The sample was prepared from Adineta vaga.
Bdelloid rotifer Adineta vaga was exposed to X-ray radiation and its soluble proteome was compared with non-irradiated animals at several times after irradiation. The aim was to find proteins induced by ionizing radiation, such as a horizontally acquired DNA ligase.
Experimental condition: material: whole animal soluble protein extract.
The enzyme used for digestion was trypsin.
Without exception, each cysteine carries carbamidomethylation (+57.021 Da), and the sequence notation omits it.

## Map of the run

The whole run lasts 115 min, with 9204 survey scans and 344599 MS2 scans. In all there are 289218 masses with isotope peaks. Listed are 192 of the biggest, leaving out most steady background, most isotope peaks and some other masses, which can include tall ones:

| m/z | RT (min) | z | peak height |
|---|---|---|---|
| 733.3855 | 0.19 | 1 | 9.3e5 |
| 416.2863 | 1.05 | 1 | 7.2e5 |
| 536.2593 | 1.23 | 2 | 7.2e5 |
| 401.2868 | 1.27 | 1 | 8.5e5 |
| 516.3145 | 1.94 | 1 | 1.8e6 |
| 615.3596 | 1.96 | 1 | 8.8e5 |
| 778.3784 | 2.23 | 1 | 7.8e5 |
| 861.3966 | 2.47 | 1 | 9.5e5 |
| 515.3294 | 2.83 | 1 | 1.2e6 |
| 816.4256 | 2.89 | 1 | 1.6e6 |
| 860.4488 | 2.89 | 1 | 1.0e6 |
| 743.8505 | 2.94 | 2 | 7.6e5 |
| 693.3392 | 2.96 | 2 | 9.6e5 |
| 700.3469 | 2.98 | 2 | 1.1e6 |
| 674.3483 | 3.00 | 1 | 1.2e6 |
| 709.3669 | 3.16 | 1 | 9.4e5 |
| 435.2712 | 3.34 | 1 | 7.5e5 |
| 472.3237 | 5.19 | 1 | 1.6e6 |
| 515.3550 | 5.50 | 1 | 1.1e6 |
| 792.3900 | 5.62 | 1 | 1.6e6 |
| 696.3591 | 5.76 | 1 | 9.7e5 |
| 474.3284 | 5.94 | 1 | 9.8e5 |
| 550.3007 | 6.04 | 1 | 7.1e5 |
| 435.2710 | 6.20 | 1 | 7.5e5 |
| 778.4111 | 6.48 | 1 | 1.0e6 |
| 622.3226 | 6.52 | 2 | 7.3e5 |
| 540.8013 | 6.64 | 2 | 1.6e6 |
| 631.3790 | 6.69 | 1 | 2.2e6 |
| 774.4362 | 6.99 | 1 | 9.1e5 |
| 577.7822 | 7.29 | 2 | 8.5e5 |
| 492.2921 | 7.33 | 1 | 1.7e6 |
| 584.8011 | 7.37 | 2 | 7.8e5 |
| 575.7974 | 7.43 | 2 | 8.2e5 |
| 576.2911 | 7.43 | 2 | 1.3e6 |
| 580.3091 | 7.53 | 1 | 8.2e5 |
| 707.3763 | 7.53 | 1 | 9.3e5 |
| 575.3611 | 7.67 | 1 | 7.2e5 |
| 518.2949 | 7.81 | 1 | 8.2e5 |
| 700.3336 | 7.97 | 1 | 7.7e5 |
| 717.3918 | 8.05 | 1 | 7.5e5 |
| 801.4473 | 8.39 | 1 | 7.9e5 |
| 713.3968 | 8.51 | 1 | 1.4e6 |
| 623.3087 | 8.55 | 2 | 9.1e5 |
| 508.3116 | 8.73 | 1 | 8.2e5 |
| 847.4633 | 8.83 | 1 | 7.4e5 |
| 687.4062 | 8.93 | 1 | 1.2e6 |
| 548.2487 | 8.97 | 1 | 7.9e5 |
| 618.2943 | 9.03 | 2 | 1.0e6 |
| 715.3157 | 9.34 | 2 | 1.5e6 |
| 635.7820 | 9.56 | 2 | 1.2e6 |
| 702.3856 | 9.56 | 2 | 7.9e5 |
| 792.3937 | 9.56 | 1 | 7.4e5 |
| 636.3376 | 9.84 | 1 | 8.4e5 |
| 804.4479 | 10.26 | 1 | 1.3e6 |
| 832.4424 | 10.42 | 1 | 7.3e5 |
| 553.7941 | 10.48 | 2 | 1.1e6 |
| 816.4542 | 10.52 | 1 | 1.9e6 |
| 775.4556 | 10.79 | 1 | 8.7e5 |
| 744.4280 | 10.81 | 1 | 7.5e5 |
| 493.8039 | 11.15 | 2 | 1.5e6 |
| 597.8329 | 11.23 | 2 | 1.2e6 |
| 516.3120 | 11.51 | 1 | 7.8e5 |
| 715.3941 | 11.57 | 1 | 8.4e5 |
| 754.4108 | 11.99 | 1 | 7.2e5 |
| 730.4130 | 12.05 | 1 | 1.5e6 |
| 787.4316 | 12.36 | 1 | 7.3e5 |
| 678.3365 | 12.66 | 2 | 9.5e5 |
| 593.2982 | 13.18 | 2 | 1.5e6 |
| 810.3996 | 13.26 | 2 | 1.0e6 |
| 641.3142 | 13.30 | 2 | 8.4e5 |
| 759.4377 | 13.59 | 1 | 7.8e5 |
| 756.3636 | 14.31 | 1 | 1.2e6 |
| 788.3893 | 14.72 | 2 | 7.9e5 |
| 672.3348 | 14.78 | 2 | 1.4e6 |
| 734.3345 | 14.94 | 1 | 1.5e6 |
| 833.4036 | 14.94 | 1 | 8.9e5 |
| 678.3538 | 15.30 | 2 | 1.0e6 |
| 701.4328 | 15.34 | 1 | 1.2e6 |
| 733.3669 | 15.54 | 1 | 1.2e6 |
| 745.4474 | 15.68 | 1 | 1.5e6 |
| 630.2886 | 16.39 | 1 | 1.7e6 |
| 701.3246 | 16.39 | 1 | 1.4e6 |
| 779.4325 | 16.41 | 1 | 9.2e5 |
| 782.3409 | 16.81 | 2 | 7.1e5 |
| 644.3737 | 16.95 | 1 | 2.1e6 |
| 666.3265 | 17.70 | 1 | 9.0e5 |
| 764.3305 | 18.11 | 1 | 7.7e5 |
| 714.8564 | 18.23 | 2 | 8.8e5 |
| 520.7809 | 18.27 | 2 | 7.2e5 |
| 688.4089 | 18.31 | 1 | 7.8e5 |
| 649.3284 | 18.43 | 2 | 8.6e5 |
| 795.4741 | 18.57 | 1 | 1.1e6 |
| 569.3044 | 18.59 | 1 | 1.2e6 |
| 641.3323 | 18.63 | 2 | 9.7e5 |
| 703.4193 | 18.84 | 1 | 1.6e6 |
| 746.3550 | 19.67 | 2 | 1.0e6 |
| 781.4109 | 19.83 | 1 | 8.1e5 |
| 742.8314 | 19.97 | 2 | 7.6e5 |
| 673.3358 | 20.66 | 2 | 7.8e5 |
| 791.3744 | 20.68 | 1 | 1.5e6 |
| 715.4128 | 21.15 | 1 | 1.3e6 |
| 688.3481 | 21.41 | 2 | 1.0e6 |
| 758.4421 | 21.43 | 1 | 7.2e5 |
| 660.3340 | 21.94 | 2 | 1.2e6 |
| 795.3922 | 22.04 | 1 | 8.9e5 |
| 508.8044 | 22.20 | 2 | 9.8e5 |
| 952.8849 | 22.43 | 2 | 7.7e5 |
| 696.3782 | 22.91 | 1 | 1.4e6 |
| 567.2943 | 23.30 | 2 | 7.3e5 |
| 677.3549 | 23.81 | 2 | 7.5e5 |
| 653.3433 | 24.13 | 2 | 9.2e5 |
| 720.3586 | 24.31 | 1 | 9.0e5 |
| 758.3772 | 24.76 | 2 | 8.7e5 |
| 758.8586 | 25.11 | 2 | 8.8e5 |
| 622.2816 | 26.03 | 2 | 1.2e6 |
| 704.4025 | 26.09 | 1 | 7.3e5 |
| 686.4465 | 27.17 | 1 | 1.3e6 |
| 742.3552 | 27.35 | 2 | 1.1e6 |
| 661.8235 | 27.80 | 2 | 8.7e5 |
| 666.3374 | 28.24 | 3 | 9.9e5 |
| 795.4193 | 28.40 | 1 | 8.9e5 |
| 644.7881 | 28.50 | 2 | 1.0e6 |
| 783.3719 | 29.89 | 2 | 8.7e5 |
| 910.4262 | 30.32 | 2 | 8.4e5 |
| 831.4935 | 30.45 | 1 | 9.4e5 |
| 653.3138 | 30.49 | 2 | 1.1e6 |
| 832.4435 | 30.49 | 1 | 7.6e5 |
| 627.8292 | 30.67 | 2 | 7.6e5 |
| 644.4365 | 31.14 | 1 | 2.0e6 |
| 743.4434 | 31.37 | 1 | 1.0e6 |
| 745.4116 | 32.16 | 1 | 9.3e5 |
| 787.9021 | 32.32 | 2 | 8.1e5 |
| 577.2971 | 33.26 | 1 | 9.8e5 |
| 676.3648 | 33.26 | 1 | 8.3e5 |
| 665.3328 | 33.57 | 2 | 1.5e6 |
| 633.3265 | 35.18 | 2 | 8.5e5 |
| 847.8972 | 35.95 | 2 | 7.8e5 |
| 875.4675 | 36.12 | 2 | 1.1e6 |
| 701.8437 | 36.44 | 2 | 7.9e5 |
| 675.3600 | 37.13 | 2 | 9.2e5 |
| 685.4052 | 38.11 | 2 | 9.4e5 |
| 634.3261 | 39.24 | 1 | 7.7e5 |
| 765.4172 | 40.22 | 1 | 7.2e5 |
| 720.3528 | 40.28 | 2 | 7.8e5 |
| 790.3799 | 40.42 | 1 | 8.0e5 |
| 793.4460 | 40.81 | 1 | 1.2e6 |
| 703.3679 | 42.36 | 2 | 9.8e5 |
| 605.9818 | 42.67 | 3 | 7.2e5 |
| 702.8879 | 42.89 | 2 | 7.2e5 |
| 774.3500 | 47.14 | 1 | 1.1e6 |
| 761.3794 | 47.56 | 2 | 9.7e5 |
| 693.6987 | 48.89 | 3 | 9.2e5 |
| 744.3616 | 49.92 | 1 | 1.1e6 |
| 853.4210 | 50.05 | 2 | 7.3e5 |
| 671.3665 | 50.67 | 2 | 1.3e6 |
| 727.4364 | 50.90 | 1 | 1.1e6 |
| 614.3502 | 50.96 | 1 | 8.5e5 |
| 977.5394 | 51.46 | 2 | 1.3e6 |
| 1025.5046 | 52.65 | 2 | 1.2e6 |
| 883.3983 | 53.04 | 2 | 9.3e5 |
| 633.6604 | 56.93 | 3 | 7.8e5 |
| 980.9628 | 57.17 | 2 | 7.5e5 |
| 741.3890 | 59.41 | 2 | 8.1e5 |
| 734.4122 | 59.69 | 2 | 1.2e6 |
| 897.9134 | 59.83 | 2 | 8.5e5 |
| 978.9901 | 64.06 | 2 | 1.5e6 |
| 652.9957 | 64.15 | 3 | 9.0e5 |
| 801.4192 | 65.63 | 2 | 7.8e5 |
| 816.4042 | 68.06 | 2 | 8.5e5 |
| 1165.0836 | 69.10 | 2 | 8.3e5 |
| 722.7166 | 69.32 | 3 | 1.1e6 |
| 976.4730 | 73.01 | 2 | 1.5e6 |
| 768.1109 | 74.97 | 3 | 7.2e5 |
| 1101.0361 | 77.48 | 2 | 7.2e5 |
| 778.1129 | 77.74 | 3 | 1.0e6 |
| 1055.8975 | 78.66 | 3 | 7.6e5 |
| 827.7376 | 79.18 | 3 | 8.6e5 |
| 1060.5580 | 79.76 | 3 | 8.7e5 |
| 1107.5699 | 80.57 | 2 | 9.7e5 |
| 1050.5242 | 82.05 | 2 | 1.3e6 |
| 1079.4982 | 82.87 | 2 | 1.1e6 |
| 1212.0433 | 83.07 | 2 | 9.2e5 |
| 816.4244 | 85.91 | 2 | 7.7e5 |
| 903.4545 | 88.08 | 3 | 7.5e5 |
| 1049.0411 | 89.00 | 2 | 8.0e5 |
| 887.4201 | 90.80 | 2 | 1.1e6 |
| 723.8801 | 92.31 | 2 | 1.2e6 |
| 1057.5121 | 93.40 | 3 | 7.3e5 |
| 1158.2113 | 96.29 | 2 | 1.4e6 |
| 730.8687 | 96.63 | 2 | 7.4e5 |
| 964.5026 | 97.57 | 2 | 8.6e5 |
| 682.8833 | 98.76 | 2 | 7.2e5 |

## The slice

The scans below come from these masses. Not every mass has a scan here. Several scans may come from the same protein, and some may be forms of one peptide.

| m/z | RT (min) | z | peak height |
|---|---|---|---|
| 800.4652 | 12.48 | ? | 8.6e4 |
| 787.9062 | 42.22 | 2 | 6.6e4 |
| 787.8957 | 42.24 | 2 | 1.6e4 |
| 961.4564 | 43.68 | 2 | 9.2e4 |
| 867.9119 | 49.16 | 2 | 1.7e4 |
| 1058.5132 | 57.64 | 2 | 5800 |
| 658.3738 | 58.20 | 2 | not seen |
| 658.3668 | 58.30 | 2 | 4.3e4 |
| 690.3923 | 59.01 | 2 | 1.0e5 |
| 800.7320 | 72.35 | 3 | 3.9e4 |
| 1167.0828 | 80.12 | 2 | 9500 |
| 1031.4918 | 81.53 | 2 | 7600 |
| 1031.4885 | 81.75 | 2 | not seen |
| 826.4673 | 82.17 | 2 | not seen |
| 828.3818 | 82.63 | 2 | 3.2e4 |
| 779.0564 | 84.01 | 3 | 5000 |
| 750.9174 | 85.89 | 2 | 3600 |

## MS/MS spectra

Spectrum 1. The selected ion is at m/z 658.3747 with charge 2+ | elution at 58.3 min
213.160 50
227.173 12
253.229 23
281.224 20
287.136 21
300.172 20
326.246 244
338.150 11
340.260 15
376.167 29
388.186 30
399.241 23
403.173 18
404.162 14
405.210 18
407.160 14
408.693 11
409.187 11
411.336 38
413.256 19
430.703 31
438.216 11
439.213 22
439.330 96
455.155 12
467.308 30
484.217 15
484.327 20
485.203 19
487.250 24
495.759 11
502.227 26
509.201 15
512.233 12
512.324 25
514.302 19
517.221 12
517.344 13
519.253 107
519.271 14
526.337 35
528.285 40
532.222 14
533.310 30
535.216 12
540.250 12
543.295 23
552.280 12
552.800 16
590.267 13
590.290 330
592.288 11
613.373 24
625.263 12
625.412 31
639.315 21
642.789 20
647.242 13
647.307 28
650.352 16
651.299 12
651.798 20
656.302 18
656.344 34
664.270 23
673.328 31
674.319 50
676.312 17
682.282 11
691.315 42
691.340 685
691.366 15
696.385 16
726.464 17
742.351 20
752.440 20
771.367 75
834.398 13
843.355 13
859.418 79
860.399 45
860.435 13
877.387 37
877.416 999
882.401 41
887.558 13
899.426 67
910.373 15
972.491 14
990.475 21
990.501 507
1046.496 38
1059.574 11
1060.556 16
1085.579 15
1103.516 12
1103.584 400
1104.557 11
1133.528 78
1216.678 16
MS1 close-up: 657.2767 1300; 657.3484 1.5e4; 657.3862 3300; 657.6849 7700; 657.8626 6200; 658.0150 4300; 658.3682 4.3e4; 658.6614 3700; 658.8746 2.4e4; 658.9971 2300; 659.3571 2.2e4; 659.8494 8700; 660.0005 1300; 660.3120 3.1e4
Peak assignments:
405.210,y3 +TER
519.253,y4 +N
590.290,y5 +A
691.340,y6 +T
877.416,y7 +W
439.213,y7++
990.501,y8 +L
495.759,y8++
1103.584,y9 +I
1216.678,y10 +I
213.160,b2 +VI
326.246,b3 +I
439.330,b4 +L
625.412,b5 +W
726.464,b6 +T
287.136,y2-NH3
388.186,y3-NH3
502.227,y4-NH3
673.328,y6-H2O
674.319,y6-NH3
859.418,y7-H2O
860.399,y7-NH3
430.703,y7-NH3++
972.491,y8-H2O
1085.579,y9-H2O
543.295,y9-H2O++
411.336,a4
300.172,internal LW
340.260,internal IIL
413.256,internal ILW
514.302,internal ILWT
526.337,internal IILW
Assignment: VIILWTANTER
Chance of being right: 99%
Protein: a variant or close relative of Inositol-3-phosphate synthase (EDS130_LOCUS8245, A0A813XHH7, Adineta ricciae)

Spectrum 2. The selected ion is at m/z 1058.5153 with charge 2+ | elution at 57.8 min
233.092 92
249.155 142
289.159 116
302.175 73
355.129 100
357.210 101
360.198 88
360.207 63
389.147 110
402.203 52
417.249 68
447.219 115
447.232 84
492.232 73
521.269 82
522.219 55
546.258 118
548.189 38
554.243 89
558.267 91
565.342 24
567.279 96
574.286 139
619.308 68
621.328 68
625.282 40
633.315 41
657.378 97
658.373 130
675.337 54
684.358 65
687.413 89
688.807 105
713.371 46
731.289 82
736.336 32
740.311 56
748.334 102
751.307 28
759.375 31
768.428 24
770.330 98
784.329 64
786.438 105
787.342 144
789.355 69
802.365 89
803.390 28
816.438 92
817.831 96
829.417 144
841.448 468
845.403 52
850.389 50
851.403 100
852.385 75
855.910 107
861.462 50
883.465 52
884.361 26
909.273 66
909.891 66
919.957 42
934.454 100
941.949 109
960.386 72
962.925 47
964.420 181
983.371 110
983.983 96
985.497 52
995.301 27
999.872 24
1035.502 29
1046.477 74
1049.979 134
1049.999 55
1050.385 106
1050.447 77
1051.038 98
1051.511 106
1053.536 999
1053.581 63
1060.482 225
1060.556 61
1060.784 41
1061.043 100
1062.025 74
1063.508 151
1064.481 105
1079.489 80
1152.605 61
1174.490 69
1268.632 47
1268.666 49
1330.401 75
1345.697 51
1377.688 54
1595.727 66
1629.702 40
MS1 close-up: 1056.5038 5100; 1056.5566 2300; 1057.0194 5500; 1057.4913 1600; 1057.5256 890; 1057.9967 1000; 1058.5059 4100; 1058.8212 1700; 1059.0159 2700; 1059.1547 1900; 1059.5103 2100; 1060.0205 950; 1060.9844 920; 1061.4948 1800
Peak assignments:
289.159,y2 +NR
360.198,y3 +A
447.232,y4 +S
657.378,y6 +PL
841.448,y8 +PS
1053.536,y10 +PD
1152.605,y11 +V
850.389,b7
964.420,b8 +N
1063.508,b9 +V
1035.502,y10-H2O
1377.688,y13-H2O
803.390,y15-H2O++
574.286,b5-H2O
1046.477,b9-NH3
1049.999,p-NH3++
Assignment: LYSEVEENVPDPSPLSANR
Chance of being right: 90%
Protein: E3 ubiquitin-protein ligase (EDS130_LOCUS21662, A0A813TTJ1, Adineta ricciae)

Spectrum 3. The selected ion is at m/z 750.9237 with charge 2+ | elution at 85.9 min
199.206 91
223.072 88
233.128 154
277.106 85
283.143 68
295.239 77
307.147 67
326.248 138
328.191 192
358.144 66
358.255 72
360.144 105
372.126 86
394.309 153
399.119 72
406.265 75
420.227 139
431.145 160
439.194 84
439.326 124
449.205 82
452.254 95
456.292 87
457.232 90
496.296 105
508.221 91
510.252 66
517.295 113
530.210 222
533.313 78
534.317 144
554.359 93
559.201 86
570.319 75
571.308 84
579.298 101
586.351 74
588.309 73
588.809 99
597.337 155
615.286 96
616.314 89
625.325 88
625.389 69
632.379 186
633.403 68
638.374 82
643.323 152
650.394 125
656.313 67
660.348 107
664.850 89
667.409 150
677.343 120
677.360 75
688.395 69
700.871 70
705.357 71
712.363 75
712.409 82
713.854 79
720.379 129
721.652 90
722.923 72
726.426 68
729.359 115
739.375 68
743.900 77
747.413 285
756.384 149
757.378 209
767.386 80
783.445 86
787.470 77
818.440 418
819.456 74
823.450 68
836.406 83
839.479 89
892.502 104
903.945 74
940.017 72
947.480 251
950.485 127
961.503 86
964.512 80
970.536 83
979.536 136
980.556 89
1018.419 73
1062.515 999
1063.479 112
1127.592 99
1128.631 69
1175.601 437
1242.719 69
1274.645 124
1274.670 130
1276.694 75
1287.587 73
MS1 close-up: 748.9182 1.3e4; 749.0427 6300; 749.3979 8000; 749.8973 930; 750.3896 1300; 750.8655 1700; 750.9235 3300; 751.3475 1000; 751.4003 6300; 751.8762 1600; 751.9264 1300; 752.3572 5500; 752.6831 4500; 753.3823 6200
Peak assignments:
307.147,y2 +CK
420.227,y3 +L
533.313,y4 +L
632.379,y5 +V
747.413,y6 +D
818.440,y7 +A
947.480,y8 +E
1062.515,y9 +D
1175.601,y10 +L
588.309,y10++
1274.670,y11 +V
326.248,b3 +LLV
439.326,b4 +L
554.359,b5 +D
579.298,y10-H2O++
431.145,internal DEAD
457.232,internal VLDE
588.809,y10++ M+1
Assignment: LLVLDEADVLLCK
Chance of being right: 99%
Protein: Inositol-3-phosphate synthase (EDS130_LOCUS8245, A0A813XHH7, Adineta ricciae)

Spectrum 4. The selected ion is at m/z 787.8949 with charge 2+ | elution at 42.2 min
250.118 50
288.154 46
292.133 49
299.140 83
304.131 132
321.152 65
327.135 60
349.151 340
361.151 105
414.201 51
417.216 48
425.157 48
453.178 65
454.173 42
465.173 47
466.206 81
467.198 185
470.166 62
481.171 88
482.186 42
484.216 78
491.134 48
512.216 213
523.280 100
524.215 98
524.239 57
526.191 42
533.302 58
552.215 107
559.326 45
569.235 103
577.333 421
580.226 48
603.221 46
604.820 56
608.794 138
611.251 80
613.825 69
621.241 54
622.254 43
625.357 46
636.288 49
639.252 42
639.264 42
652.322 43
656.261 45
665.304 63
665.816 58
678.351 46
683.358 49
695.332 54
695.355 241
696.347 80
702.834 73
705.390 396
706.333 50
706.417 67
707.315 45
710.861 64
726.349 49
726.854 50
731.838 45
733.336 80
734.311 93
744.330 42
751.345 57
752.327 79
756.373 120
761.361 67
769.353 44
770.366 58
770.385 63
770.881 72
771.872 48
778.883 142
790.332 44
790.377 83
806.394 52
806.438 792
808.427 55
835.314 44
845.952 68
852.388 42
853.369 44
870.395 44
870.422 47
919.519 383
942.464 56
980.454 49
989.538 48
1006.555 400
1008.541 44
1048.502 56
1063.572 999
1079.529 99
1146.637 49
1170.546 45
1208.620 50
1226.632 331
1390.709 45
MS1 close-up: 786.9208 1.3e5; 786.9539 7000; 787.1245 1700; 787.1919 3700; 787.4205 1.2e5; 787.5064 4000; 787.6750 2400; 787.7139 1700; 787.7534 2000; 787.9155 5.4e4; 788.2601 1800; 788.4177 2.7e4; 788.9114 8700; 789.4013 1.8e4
Peak assignments:
577.333,y5
705.390,y6 +Q
806.438,y7 +T
919.519,y8 +L
1006.555,y9 +S
1063.572,y10 +G
1226.632,y11 +Y
613.825,y11++
695.355,y12++ +Y
349.151,b3 +ANY
512.216,b4 +Y
569.235,b5 +G
656.261,b6 +S
769.353,b7 +L
870.395,b8 +T
559.326,y5-H2O
989.538,y9-NH3
523.280,y10-H2O++
1208.620,y11-H2O
604.820,y11-H2O++
552.215,b5-NH3
639.252,b6-NH3
751.345,b7-H2O
752.327,b7-NH3
852.388,b8-H2O
853.369,b8-NH3
980.454,b9-H2O
321.152,a3
484.216,a4
778.883,p-H2O++
299.140,internal YY-CO
327.135,internal YY
Assignment: ANYYGSLTQSTTIR
Chance of being right: 99%
Protein: a variant or close relative of Inositol-3-phosphate synthase (EDS130_LOCUS8245, A0A813XHH7, Adineta ricciae)

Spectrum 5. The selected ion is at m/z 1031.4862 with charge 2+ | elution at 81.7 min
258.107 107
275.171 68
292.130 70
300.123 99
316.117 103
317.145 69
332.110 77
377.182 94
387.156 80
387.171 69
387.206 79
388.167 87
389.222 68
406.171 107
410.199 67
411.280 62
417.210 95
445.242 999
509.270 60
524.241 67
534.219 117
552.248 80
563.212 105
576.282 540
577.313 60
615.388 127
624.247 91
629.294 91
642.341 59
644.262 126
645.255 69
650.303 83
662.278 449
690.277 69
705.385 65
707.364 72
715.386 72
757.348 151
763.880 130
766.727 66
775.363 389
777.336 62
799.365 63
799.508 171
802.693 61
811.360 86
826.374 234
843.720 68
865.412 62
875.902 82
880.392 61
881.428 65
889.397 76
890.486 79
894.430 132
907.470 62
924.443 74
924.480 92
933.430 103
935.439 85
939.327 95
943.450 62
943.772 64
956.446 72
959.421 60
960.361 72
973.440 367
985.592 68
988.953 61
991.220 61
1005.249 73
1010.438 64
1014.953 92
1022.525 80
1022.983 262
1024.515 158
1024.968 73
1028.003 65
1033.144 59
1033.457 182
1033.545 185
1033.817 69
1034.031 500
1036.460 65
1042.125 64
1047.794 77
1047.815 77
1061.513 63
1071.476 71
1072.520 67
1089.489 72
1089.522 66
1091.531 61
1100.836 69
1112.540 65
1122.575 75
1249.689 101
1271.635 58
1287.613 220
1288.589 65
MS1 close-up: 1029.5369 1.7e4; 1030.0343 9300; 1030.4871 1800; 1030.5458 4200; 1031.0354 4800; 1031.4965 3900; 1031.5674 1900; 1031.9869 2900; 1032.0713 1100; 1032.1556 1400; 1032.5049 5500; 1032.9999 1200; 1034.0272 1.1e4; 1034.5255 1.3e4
Peak assignments:
445.242,y4
576.282,y5 +M
826.374,y7 +SY
973.440,y8 +F
1287.613,y11 +NSI
534.219,b4
662.278,b5 +Q
775.363,b6 +I
889.397,b7 +N
1089.522,b9 +SI
387.171,b3-H2O
644.262,b5-H2O
645.255,b5-NH3
757.348,b6-H2O
959.421,b8-NH3
377.182,a3
1022.983,p-NH3++
Assignment: EFQD(+14.02)QINSIFSYMPSNK
Chance of being right: 80%
Close rivals: E(+14.02)FQDQINSIFSYMPSNK 10%
Localization is not certain.
Protein: Inositol-3-phosphate synthase (EDS130_LOCUS8245, A0A813XHH7, Adineta ricciae)

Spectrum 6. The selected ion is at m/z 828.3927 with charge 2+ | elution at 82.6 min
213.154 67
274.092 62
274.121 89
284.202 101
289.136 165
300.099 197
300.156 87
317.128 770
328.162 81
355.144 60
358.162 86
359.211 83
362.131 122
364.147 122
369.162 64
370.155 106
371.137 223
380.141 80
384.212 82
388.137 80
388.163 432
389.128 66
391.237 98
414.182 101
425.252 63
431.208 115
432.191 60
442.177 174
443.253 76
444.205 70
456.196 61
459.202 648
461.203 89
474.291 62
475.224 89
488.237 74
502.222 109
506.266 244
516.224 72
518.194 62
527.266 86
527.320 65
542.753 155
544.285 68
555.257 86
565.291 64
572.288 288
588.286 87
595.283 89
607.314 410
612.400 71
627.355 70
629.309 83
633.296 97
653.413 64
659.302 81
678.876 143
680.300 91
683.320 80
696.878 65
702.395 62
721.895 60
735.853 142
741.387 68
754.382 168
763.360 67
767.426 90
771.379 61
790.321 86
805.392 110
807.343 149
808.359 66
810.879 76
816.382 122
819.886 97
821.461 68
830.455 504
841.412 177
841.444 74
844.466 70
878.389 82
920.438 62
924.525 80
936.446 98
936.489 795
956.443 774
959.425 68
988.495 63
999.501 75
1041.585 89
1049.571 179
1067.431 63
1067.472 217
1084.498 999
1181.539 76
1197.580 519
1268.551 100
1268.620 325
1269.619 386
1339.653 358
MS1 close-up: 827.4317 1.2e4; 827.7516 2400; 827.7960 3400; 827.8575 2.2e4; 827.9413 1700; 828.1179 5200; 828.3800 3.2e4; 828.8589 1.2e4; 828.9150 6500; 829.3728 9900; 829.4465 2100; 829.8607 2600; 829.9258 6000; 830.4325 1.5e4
Peak assignments:
391.237,y3 +LMK
506.266,y4 +D
607.314,y5 +T
754.382,y6 +F
841.412,y7 +S
956.443,y8 +D
1084.498,y9 +Q
542.753,y9++
1197.580,y10 +L
1268.620,y11 +A
1339.653,y12 +A
735.853,y13++ +M
771.379,y14++ +A
317.128,b3 +NAM
388.163,b4 +A
459.202,b5 +A
572.288,b6 +L
1067.472,y9-NH3
300.099,b3-NH3
370.155,b4-H2O
371.137,b4-NH3
442.177,b5-NH3
555.257,b6-NH3
683.320,b7-NH3
289.136,a3
431.208,a5
819.886,p-NH3++
274.121,internal AMA
1269.619,y11 M+1
Assignment: NAMAALQDSFTDLMK
Chance of being right: 99%
Protein: VASt domain-containing protein (OKA104_LOCUS4335, A0A818KDW8, Adineta steineri)

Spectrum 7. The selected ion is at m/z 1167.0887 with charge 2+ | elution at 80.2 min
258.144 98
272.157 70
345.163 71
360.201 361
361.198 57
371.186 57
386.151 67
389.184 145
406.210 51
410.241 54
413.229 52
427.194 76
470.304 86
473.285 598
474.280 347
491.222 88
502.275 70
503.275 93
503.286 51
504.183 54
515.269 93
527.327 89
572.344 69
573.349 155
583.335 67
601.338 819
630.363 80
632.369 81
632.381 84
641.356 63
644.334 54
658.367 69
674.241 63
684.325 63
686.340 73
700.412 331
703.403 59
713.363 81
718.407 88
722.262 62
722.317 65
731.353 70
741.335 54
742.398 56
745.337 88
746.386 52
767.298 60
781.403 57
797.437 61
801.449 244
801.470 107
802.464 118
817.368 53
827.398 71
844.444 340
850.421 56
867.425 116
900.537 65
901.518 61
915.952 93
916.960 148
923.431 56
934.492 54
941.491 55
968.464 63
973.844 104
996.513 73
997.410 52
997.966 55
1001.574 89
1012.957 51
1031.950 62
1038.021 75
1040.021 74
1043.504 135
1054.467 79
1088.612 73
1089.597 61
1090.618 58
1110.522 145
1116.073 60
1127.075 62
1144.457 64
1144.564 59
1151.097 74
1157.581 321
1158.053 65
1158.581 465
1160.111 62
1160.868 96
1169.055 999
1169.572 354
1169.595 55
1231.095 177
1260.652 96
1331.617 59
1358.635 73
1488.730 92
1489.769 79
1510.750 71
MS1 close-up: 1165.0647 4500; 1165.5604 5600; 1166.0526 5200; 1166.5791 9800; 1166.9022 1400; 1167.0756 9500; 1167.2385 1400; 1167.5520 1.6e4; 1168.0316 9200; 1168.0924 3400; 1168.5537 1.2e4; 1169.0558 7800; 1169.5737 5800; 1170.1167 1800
Peak assignments:
360.201,y3 +ANR
473.285,y4 +I
258.144,b3 +TGV
389.184,b4 +M
502.275,b5 +L
601.338,b6 +V
658.367,b7 +G
844.444,b8 +W
583.335,b6-H2O
474.280,a5
573.349,a6
630.363,a7
1158.581,p-NH3++
Assignment: TGVMLVGWGGNNGSTVTGATIANR
Chance of being right: 90%
Protein: a variant or close relative of Inositol-3-phosphate synthase (EDS130_LOCUS8245, A0A813XHH7, Adineta ricciae)

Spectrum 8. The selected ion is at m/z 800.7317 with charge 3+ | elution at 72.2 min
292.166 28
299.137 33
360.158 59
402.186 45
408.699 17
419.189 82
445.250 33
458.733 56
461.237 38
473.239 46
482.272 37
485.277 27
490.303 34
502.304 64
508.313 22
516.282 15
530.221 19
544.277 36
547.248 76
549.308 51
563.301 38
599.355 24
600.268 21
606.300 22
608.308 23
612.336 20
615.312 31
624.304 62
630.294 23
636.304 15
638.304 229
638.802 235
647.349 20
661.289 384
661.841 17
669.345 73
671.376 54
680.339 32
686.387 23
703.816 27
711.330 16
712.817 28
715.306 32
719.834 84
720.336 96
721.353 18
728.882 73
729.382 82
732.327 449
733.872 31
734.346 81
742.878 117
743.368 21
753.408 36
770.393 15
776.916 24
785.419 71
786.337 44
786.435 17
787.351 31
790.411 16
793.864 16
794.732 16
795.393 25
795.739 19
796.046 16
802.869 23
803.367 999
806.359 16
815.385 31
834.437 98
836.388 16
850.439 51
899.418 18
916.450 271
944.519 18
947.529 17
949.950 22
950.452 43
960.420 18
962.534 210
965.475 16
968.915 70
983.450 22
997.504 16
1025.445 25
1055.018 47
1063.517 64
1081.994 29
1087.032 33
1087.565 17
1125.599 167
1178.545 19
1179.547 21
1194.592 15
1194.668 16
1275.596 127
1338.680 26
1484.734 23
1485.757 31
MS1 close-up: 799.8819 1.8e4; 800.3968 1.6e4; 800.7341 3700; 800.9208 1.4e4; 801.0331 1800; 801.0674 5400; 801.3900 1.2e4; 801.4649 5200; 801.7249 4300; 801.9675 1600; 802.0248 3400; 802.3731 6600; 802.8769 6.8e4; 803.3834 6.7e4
Peak assignments: no ion series assigned
Assignment: unidentified

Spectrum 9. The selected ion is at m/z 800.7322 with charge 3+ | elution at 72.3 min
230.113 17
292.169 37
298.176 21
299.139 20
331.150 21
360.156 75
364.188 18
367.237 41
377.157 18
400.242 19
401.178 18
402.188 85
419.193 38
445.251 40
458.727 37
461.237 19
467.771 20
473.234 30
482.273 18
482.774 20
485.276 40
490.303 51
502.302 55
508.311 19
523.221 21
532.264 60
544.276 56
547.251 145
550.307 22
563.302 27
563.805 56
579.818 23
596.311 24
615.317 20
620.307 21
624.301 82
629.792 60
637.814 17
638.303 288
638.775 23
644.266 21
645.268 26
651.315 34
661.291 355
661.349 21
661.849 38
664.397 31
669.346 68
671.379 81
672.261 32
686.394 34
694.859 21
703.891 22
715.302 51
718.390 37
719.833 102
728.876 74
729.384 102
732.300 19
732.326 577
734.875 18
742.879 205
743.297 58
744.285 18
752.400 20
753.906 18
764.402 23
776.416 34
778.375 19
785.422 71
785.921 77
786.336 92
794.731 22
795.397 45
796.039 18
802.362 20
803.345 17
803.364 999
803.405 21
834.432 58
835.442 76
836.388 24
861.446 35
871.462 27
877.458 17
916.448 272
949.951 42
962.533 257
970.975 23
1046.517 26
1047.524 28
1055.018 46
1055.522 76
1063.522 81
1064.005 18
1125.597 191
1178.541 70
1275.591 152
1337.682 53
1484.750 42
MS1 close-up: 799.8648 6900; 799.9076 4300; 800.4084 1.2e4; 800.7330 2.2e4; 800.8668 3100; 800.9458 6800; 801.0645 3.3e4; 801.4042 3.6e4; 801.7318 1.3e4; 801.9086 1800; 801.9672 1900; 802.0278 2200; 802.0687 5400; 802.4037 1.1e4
Peak assignments: no ion series assigned
Assignment: no reliable match

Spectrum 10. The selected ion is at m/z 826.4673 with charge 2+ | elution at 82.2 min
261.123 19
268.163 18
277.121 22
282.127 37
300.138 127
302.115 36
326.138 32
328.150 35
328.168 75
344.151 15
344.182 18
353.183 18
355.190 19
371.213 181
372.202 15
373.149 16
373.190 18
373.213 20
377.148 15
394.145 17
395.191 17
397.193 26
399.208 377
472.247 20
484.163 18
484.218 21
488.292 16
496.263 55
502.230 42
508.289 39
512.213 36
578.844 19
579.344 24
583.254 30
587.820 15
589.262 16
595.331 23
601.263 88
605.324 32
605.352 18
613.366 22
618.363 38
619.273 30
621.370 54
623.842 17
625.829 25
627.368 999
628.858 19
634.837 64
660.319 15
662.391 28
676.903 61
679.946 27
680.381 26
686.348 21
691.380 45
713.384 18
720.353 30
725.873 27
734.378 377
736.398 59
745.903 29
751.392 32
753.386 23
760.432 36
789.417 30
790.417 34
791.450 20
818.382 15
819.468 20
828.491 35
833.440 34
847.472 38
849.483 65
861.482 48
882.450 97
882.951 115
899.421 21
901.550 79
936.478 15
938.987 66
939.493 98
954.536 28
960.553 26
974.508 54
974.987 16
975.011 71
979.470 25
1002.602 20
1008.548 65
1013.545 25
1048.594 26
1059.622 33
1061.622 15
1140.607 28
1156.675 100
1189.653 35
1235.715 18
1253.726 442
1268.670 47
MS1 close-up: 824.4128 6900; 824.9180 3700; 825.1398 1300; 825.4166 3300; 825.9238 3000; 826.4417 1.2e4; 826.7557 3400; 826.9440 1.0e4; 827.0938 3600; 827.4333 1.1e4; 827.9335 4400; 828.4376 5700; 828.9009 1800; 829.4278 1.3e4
Peak assignments:
901.550,y8
1002.602,y9 +T
1059.622,y10 +G
1156.675,y11 +P
578.844,y11++
1253.726,y12 +P
627.368,y12++
676.903,y13++ +V
300.138,b3 +APM
399.208,b4 +V
496.263,b5 +P
751.392,b8 +PGT
1235.715,y12-H2O
618.363,y12-H2O++
282.127,b3-H2O
371.213,a4
328.168,internal PMV
353.183,internal PPGT
579.344,y11++ M+1
Assignment: APMVPPGTPVINALFK
Chance of being right: 90%
Protein: a variant or close relative of Inositol-3-phosphate synthase (EDS130_LOCUS8245, A0A813XHH7, Adineta ricciae)
Likely co-fragmented peptide: ALPTEQYIDLLYGR, charge 2, m/z 826.44; its peaks: y4 508.289, y5 621.370, y6 736.398, y7 849.483, y9 1140.607

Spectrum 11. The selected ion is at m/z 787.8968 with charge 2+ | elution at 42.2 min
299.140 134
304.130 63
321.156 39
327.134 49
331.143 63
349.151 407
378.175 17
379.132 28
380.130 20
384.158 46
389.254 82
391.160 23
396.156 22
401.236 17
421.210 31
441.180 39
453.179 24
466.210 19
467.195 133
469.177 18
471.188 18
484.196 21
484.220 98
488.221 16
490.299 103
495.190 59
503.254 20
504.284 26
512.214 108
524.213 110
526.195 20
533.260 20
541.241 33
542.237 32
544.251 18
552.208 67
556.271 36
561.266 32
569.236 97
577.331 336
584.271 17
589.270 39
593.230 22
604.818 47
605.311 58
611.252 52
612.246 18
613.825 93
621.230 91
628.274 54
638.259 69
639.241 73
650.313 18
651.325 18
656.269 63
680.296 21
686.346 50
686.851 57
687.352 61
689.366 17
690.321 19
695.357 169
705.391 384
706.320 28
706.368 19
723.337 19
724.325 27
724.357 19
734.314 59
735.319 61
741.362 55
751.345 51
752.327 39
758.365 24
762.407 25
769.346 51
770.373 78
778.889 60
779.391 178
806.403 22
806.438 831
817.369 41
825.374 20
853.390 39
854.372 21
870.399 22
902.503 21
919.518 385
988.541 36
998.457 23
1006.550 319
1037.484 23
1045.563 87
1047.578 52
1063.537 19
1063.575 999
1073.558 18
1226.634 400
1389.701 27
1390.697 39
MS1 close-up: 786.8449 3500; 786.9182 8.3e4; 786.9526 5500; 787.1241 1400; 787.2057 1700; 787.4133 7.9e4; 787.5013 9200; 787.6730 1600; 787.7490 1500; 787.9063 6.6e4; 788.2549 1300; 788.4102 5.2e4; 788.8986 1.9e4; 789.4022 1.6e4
Same precursor as scan 4 and at about the same time. The peaks in common include that scan's y6, y7, y8, y9, y10, y11, y11++ and y12++.
Peak assignments:
389.254,y3 +TIR
490.299,y4 +T
577.331,y5 +S
705.391,y6 +Q
806.438,y7 +T
919.518,y8 +L
1006.550,y9 +S
1063.575,y10 +G
1226.634,y11 +Y
613.825,y11++
1389.701,y12 +Y
695.357,y12++
349.151,b3 +ANY
512.214,b4 +Y
569.236,b5 +G
656.269,b6 +S
769.346,b7 +L
870.399,b8 +T
998.457,b9 +Q
902.503,y8-NH3
988.541,y9-H2O
1045.563,y10-H2O
604.818,y11-H2O++
605.311,y11-NH3++
686.346,y12-H2O++
331.143,b3-H2O
495.190,b4-NH3
552.208,b5-NH3
638.259,b6-H2O
639.241,b6-NH3
751.345,b7-H2O
752.327,b7-NH3
321.156,a3
484.220,a4
541.241,a5
628.274,a6
741.362,a7
778.889,p-H2O++
299.140,internal YY-CO
327.134,internal YY
384.158,internal YYG
421.210,internal YGSL
441.180,internal NYY
471.188,internal YYGS
686.851,y12-H2O++ M+1
687.352,y12-H2O++ M+2
1390.697,y12 M+1
Assignment: ANYYGSLTQSTTIR
Chance of being right: 99%
Protein: a variant or close relative of Inositol-3-phosphate synthase (EDS130_LOCUS8245, A0A813XHH7, Adineta ricciae)

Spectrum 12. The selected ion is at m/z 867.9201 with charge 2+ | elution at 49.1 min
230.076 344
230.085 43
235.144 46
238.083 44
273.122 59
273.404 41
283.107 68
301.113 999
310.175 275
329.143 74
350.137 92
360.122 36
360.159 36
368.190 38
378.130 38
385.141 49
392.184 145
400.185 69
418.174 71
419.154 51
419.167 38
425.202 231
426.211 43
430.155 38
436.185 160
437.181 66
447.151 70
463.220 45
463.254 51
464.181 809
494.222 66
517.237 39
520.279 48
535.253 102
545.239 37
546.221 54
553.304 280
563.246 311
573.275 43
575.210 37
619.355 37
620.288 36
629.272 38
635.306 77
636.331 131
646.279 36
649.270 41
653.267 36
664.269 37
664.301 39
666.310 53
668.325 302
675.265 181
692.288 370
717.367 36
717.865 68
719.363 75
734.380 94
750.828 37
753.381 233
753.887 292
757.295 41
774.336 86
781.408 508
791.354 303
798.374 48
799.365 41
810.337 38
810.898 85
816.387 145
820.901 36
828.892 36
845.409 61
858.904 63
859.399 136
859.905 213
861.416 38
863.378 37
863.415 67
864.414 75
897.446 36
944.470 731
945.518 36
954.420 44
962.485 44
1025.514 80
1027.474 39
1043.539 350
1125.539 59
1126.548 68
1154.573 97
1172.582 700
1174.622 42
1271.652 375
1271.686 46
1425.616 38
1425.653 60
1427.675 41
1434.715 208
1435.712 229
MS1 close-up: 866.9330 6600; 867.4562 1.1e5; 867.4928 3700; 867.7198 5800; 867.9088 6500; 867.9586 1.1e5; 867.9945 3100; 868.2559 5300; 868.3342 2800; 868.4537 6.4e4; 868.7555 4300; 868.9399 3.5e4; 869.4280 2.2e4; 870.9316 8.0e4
Peak assignments:
310.175,y2 +YK
425.202,y3 +D
553.304,y4 +K
668.325,y5 +D
781.408,y6 +L
944.470,y7 +Y
1043.539,y8 +V
1172.582,y9 +E
1271.652,y10 +V
636.331,y10++
1434.715,y11 +Y
717.865,y11++
753.381,y12++ +A
810.898,y13++ +D
230.076,b2 +ND
301.113,b3 +A
464.181,b4 +Y
563.246,b5 +V
692.288,b6 +E
791.354,b7 +V
954.420,b8 +Y
1425.653,b12
1154.573,y9-H2O
283.107,b3-H2O
447.151,b4-NH3
545.239,b5-H2O
546.221,b5-NH3
675.265,b6-NH3
774.336,b7-NH3
273.122,a3
436.185,a4
535.253,a5
858.904,p-H2O++
859.399,p-NH3++
350.137,internal DAY
392.184,internal YVE
463.220,internal AYVE
520.279,internal YLDK
753.887,y12++ M+1
859.905,p-NH3++ M+1
1435.712,y11 M+1
Assignment: NDAYVEVYLDKDYK
Chance of being right: 99%
Protein: C2 domain-containing protein (JYZ213_LOCUS34248, A0A815GC87, Adineta steineri)

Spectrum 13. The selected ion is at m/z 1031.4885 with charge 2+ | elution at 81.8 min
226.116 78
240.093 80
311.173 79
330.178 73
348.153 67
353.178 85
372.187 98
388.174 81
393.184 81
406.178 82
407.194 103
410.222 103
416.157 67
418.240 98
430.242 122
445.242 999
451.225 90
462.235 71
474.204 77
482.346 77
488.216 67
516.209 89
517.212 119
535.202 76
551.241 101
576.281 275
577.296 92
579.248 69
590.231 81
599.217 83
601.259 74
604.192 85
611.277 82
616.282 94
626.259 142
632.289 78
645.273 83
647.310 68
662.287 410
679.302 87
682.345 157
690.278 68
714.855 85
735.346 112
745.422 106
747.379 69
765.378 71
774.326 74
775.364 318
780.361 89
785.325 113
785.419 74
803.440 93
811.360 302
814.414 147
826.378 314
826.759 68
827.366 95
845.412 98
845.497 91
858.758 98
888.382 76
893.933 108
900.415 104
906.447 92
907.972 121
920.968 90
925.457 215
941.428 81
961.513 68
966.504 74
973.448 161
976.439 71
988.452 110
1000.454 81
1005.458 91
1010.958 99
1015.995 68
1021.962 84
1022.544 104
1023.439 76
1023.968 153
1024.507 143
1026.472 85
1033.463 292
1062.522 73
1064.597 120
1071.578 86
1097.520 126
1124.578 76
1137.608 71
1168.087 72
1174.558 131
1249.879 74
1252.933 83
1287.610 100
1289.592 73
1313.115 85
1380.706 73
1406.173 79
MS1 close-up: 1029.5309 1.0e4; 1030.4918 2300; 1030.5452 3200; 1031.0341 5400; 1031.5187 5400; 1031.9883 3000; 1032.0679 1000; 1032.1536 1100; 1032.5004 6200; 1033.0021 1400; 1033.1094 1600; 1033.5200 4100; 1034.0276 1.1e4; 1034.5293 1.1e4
Peak assignments:
445.242,y4
576.281,y5 +M
826.378,y7 +SY
973.448,y8 +F
1287.610,y11 +NSI
662.287,b5
775.364,b6 +I
976.439,b8 +NS
330.178,y3-H2O
516.209,b4-H2O
462.235,internal NSIF
Assignment: EFQD(+14.02)QINSIFSYMPSNK
Chance of being right: 25%
Close rivals: E(+14.02)FQDQINSIFSYMPSNK 15%
Localization is not certain.
Protein: Inositol-3-phosphate synthase (EDS130_LOCUS8245, A0A813XHH7, Adineta ricciae), if the peptide is right

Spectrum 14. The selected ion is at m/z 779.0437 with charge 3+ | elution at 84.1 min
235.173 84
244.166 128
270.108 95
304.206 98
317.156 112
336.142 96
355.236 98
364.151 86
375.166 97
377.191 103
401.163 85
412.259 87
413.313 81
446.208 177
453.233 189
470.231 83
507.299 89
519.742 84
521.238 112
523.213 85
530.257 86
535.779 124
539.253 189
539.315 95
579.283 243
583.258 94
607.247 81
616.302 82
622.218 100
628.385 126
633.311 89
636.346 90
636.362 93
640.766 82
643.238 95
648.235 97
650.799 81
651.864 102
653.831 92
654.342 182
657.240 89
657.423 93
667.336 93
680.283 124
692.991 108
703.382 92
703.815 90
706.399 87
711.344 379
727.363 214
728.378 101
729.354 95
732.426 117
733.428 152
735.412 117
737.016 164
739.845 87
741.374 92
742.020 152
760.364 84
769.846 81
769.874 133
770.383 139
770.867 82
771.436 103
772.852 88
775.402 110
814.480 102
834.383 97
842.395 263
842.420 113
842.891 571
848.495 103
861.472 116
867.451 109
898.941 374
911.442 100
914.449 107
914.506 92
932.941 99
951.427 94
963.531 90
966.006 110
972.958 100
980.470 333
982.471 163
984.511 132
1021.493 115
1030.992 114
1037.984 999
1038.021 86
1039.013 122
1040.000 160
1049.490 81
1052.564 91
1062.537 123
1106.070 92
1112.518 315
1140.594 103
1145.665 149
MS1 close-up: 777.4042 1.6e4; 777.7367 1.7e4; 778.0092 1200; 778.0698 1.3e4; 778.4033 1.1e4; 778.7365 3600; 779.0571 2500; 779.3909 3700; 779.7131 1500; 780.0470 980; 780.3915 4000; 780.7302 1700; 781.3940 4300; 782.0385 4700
Peak assignments:
633.311,y5
317.156,y5++
653.831,y11++
711.344,y12++ +D
842.395,y14++ +FD
898.941,y15++ +I
980.470,y16++ +Y
1037.984,y17++ +D
539.253,b4
650.799,b10++
760.364,y13-NH3++
521.238,b4-H2O
842.891,b14-H2O++
Assignment: LFDYIFDDRDFLAAYHASR
Chance of being right: 90%
Protein: VASt domain-containing protein (OKA104_LOCUS4335, A0A818KDW8, Adineta steineri)

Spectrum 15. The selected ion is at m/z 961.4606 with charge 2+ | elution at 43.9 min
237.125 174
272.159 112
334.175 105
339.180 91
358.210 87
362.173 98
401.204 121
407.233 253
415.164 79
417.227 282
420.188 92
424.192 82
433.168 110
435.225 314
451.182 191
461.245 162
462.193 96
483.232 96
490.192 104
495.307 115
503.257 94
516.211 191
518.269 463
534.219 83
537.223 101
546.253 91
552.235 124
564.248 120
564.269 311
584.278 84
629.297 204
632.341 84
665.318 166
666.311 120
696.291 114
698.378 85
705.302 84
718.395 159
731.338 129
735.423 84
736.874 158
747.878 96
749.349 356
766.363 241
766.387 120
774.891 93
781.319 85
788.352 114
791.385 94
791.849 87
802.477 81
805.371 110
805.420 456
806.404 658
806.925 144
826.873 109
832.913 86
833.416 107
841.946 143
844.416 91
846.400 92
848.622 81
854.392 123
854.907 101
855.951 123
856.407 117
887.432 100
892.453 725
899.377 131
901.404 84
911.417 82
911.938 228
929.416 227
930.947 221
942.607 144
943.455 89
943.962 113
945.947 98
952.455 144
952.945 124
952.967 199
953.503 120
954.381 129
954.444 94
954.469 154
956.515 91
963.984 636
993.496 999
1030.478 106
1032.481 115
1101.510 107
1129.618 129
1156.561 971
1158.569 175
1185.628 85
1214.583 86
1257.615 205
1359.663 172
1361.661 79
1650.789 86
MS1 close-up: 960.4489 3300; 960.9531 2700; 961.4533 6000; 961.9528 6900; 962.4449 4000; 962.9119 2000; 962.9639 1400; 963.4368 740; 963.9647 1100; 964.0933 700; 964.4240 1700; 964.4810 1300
Peak assignments: no ion series assigned
Assignment: unassigned

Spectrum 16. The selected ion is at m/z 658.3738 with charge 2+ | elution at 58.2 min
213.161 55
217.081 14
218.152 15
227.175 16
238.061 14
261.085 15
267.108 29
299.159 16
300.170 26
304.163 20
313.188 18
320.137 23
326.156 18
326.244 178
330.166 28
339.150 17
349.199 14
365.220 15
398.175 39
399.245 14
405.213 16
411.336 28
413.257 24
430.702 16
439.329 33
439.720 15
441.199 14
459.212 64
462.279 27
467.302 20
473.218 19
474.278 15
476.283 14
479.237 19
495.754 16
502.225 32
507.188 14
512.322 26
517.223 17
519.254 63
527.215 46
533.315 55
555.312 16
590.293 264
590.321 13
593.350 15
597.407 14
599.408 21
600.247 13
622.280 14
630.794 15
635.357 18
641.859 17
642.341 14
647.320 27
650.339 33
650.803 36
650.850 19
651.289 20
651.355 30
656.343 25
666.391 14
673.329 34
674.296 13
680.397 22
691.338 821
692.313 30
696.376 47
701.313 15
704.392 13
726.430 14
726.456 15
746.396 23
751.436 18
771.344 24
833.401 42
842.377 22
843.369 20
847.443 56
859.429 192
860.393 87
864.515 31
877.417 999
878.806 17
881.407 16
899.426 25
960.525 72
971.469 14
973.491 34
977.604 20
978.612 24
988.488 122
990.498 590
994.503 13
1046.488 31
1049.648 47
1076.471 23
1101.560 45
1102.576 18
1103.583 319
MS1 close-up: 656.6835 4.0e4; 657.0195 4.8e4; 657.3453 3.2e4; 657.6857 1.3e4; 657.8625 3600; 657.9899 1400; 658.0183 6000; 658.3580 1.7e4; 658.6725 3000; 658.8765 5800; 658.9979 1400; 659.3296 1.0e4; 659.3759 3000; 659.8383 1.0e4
Same precursor as scan 1 and at about the same time. The peaks in common include scan 1's y3, y4, y5, y6, y7, y8, y8++ and y9.
Peak assignments:
304.163,y2 +ER
405.213,y3 +T
519.254,y4 +N
590.293,y5 +A
691.338,y6 +T
877.417,y7 +W
990.498,y8 +L
495.754,y8++
1103.583,y9 +I
213.161,b2 +VI
326.244,b3 +I
439.329,b4 +L
726.456,b6 +WT
502.225,y4-NH3
673.329,y6-H2O
860.393,y7-NH3
430.702,y7-NH3++
973.491,y8-NH3
411.336,a4
227.175,internal II
300.170,internal LW
413.257,internal ILW
473.218,internal WTAN
Assignment: VIILWTANTER
Chance of being right: 99%
Protein: a variant or close relative of Inositol-3-phosphate synthase (EDS130_LOCUS8245, A0A813XHH7, Adineta ricciae)

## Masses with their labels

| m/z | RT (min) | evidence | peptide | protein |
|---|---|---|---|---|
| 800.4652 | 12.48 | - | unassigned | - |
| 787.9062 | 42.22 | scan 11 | ANYYGSLTQSTTIR | a variant or close relative of Inositol-3-phosphate synthase (A0A813XHH7) |
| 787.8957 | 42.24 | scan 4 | ANYYGSLTQSTTIR | a variant or close relative of Inositol-3-phosphate synthase (A0A813XHH7) |
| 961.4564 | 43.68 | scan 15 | unassigned | - |
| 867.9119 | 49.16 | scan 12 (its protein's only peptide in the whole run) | NDAYVEVYLDKDYK | C2 domain-containing protein (A0A815GC87) (rests on one peptide) |
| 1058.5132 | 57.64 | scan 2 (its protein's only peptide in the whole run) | LYSEVEENVPDPSPLSANR | E3 ubiquitin-protein ligase (A0A813TTJ1) (rests on one peptide) |
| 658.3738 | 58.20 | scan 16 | VIILWTANTER | a variant or close relative of Inositol-3-phosphate synthase (A0A813XHH7) |
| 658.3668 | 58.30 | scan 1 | VIILWTANTER | a variant or close relative of Inositol-3-phosphate synthase (A0A813XHH7) |
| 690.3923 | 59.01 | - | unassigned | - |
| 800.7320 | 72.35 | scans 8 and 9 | unassigned | - |
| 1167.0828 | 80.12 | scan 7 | TGVMLVGWGGNNGSTVTGATIANR | a variant or close relative of Inositol-3-phosphate synthase (A0A813XHH7) |
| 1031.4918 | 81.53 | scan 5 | EFQD(+14.02)QINSIFSYMPSNK (site uncertain) | Inositol-3-phosphate synthase (A0A813XHH7) |
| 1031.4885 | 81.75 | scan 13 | EFQD(+14.02)QINSIFSYMPSNK (only a guess) | Inositol-3-phosphate synthase (A0A813XHH7), if the peptide is right |
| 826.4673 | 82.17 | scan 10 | APMVPPGTPVINALFK | a variant or close relative of Inositol-3-phosphate synthase (A0A813XHH7) |
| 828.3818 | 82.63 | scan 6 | NAMAALQDSFTDLMK | VASt domain-containing protein (A0A818KDW8) |
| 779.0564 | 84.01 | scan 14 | LFDYIFDDRDFLAAYHASR | VASt domain-containing protein (A0A818KDW8) |
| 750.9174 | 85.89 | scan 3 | LLVLDEADVLLCK | Inositol-3-phosphate synthase (A0A813XHH7) |

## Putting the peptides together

- Scans 1, 3, 4, 5, 7, 10, 11 and 16: 6 peptides of Inositol-3-phosphate synthase (EDS130_LOCUS8245, A0A813XHH7, Adineta ricciae) or of its close relatives. Scan 13 may belong here too.
- Scans 6 and 14: 2 peptides of VASt domain-containing protein (OKA104_LOCUS4335, A0A818KDW8, Adineta steineri). These scans cover residues 494-512 and 625-639 of its 843 residues.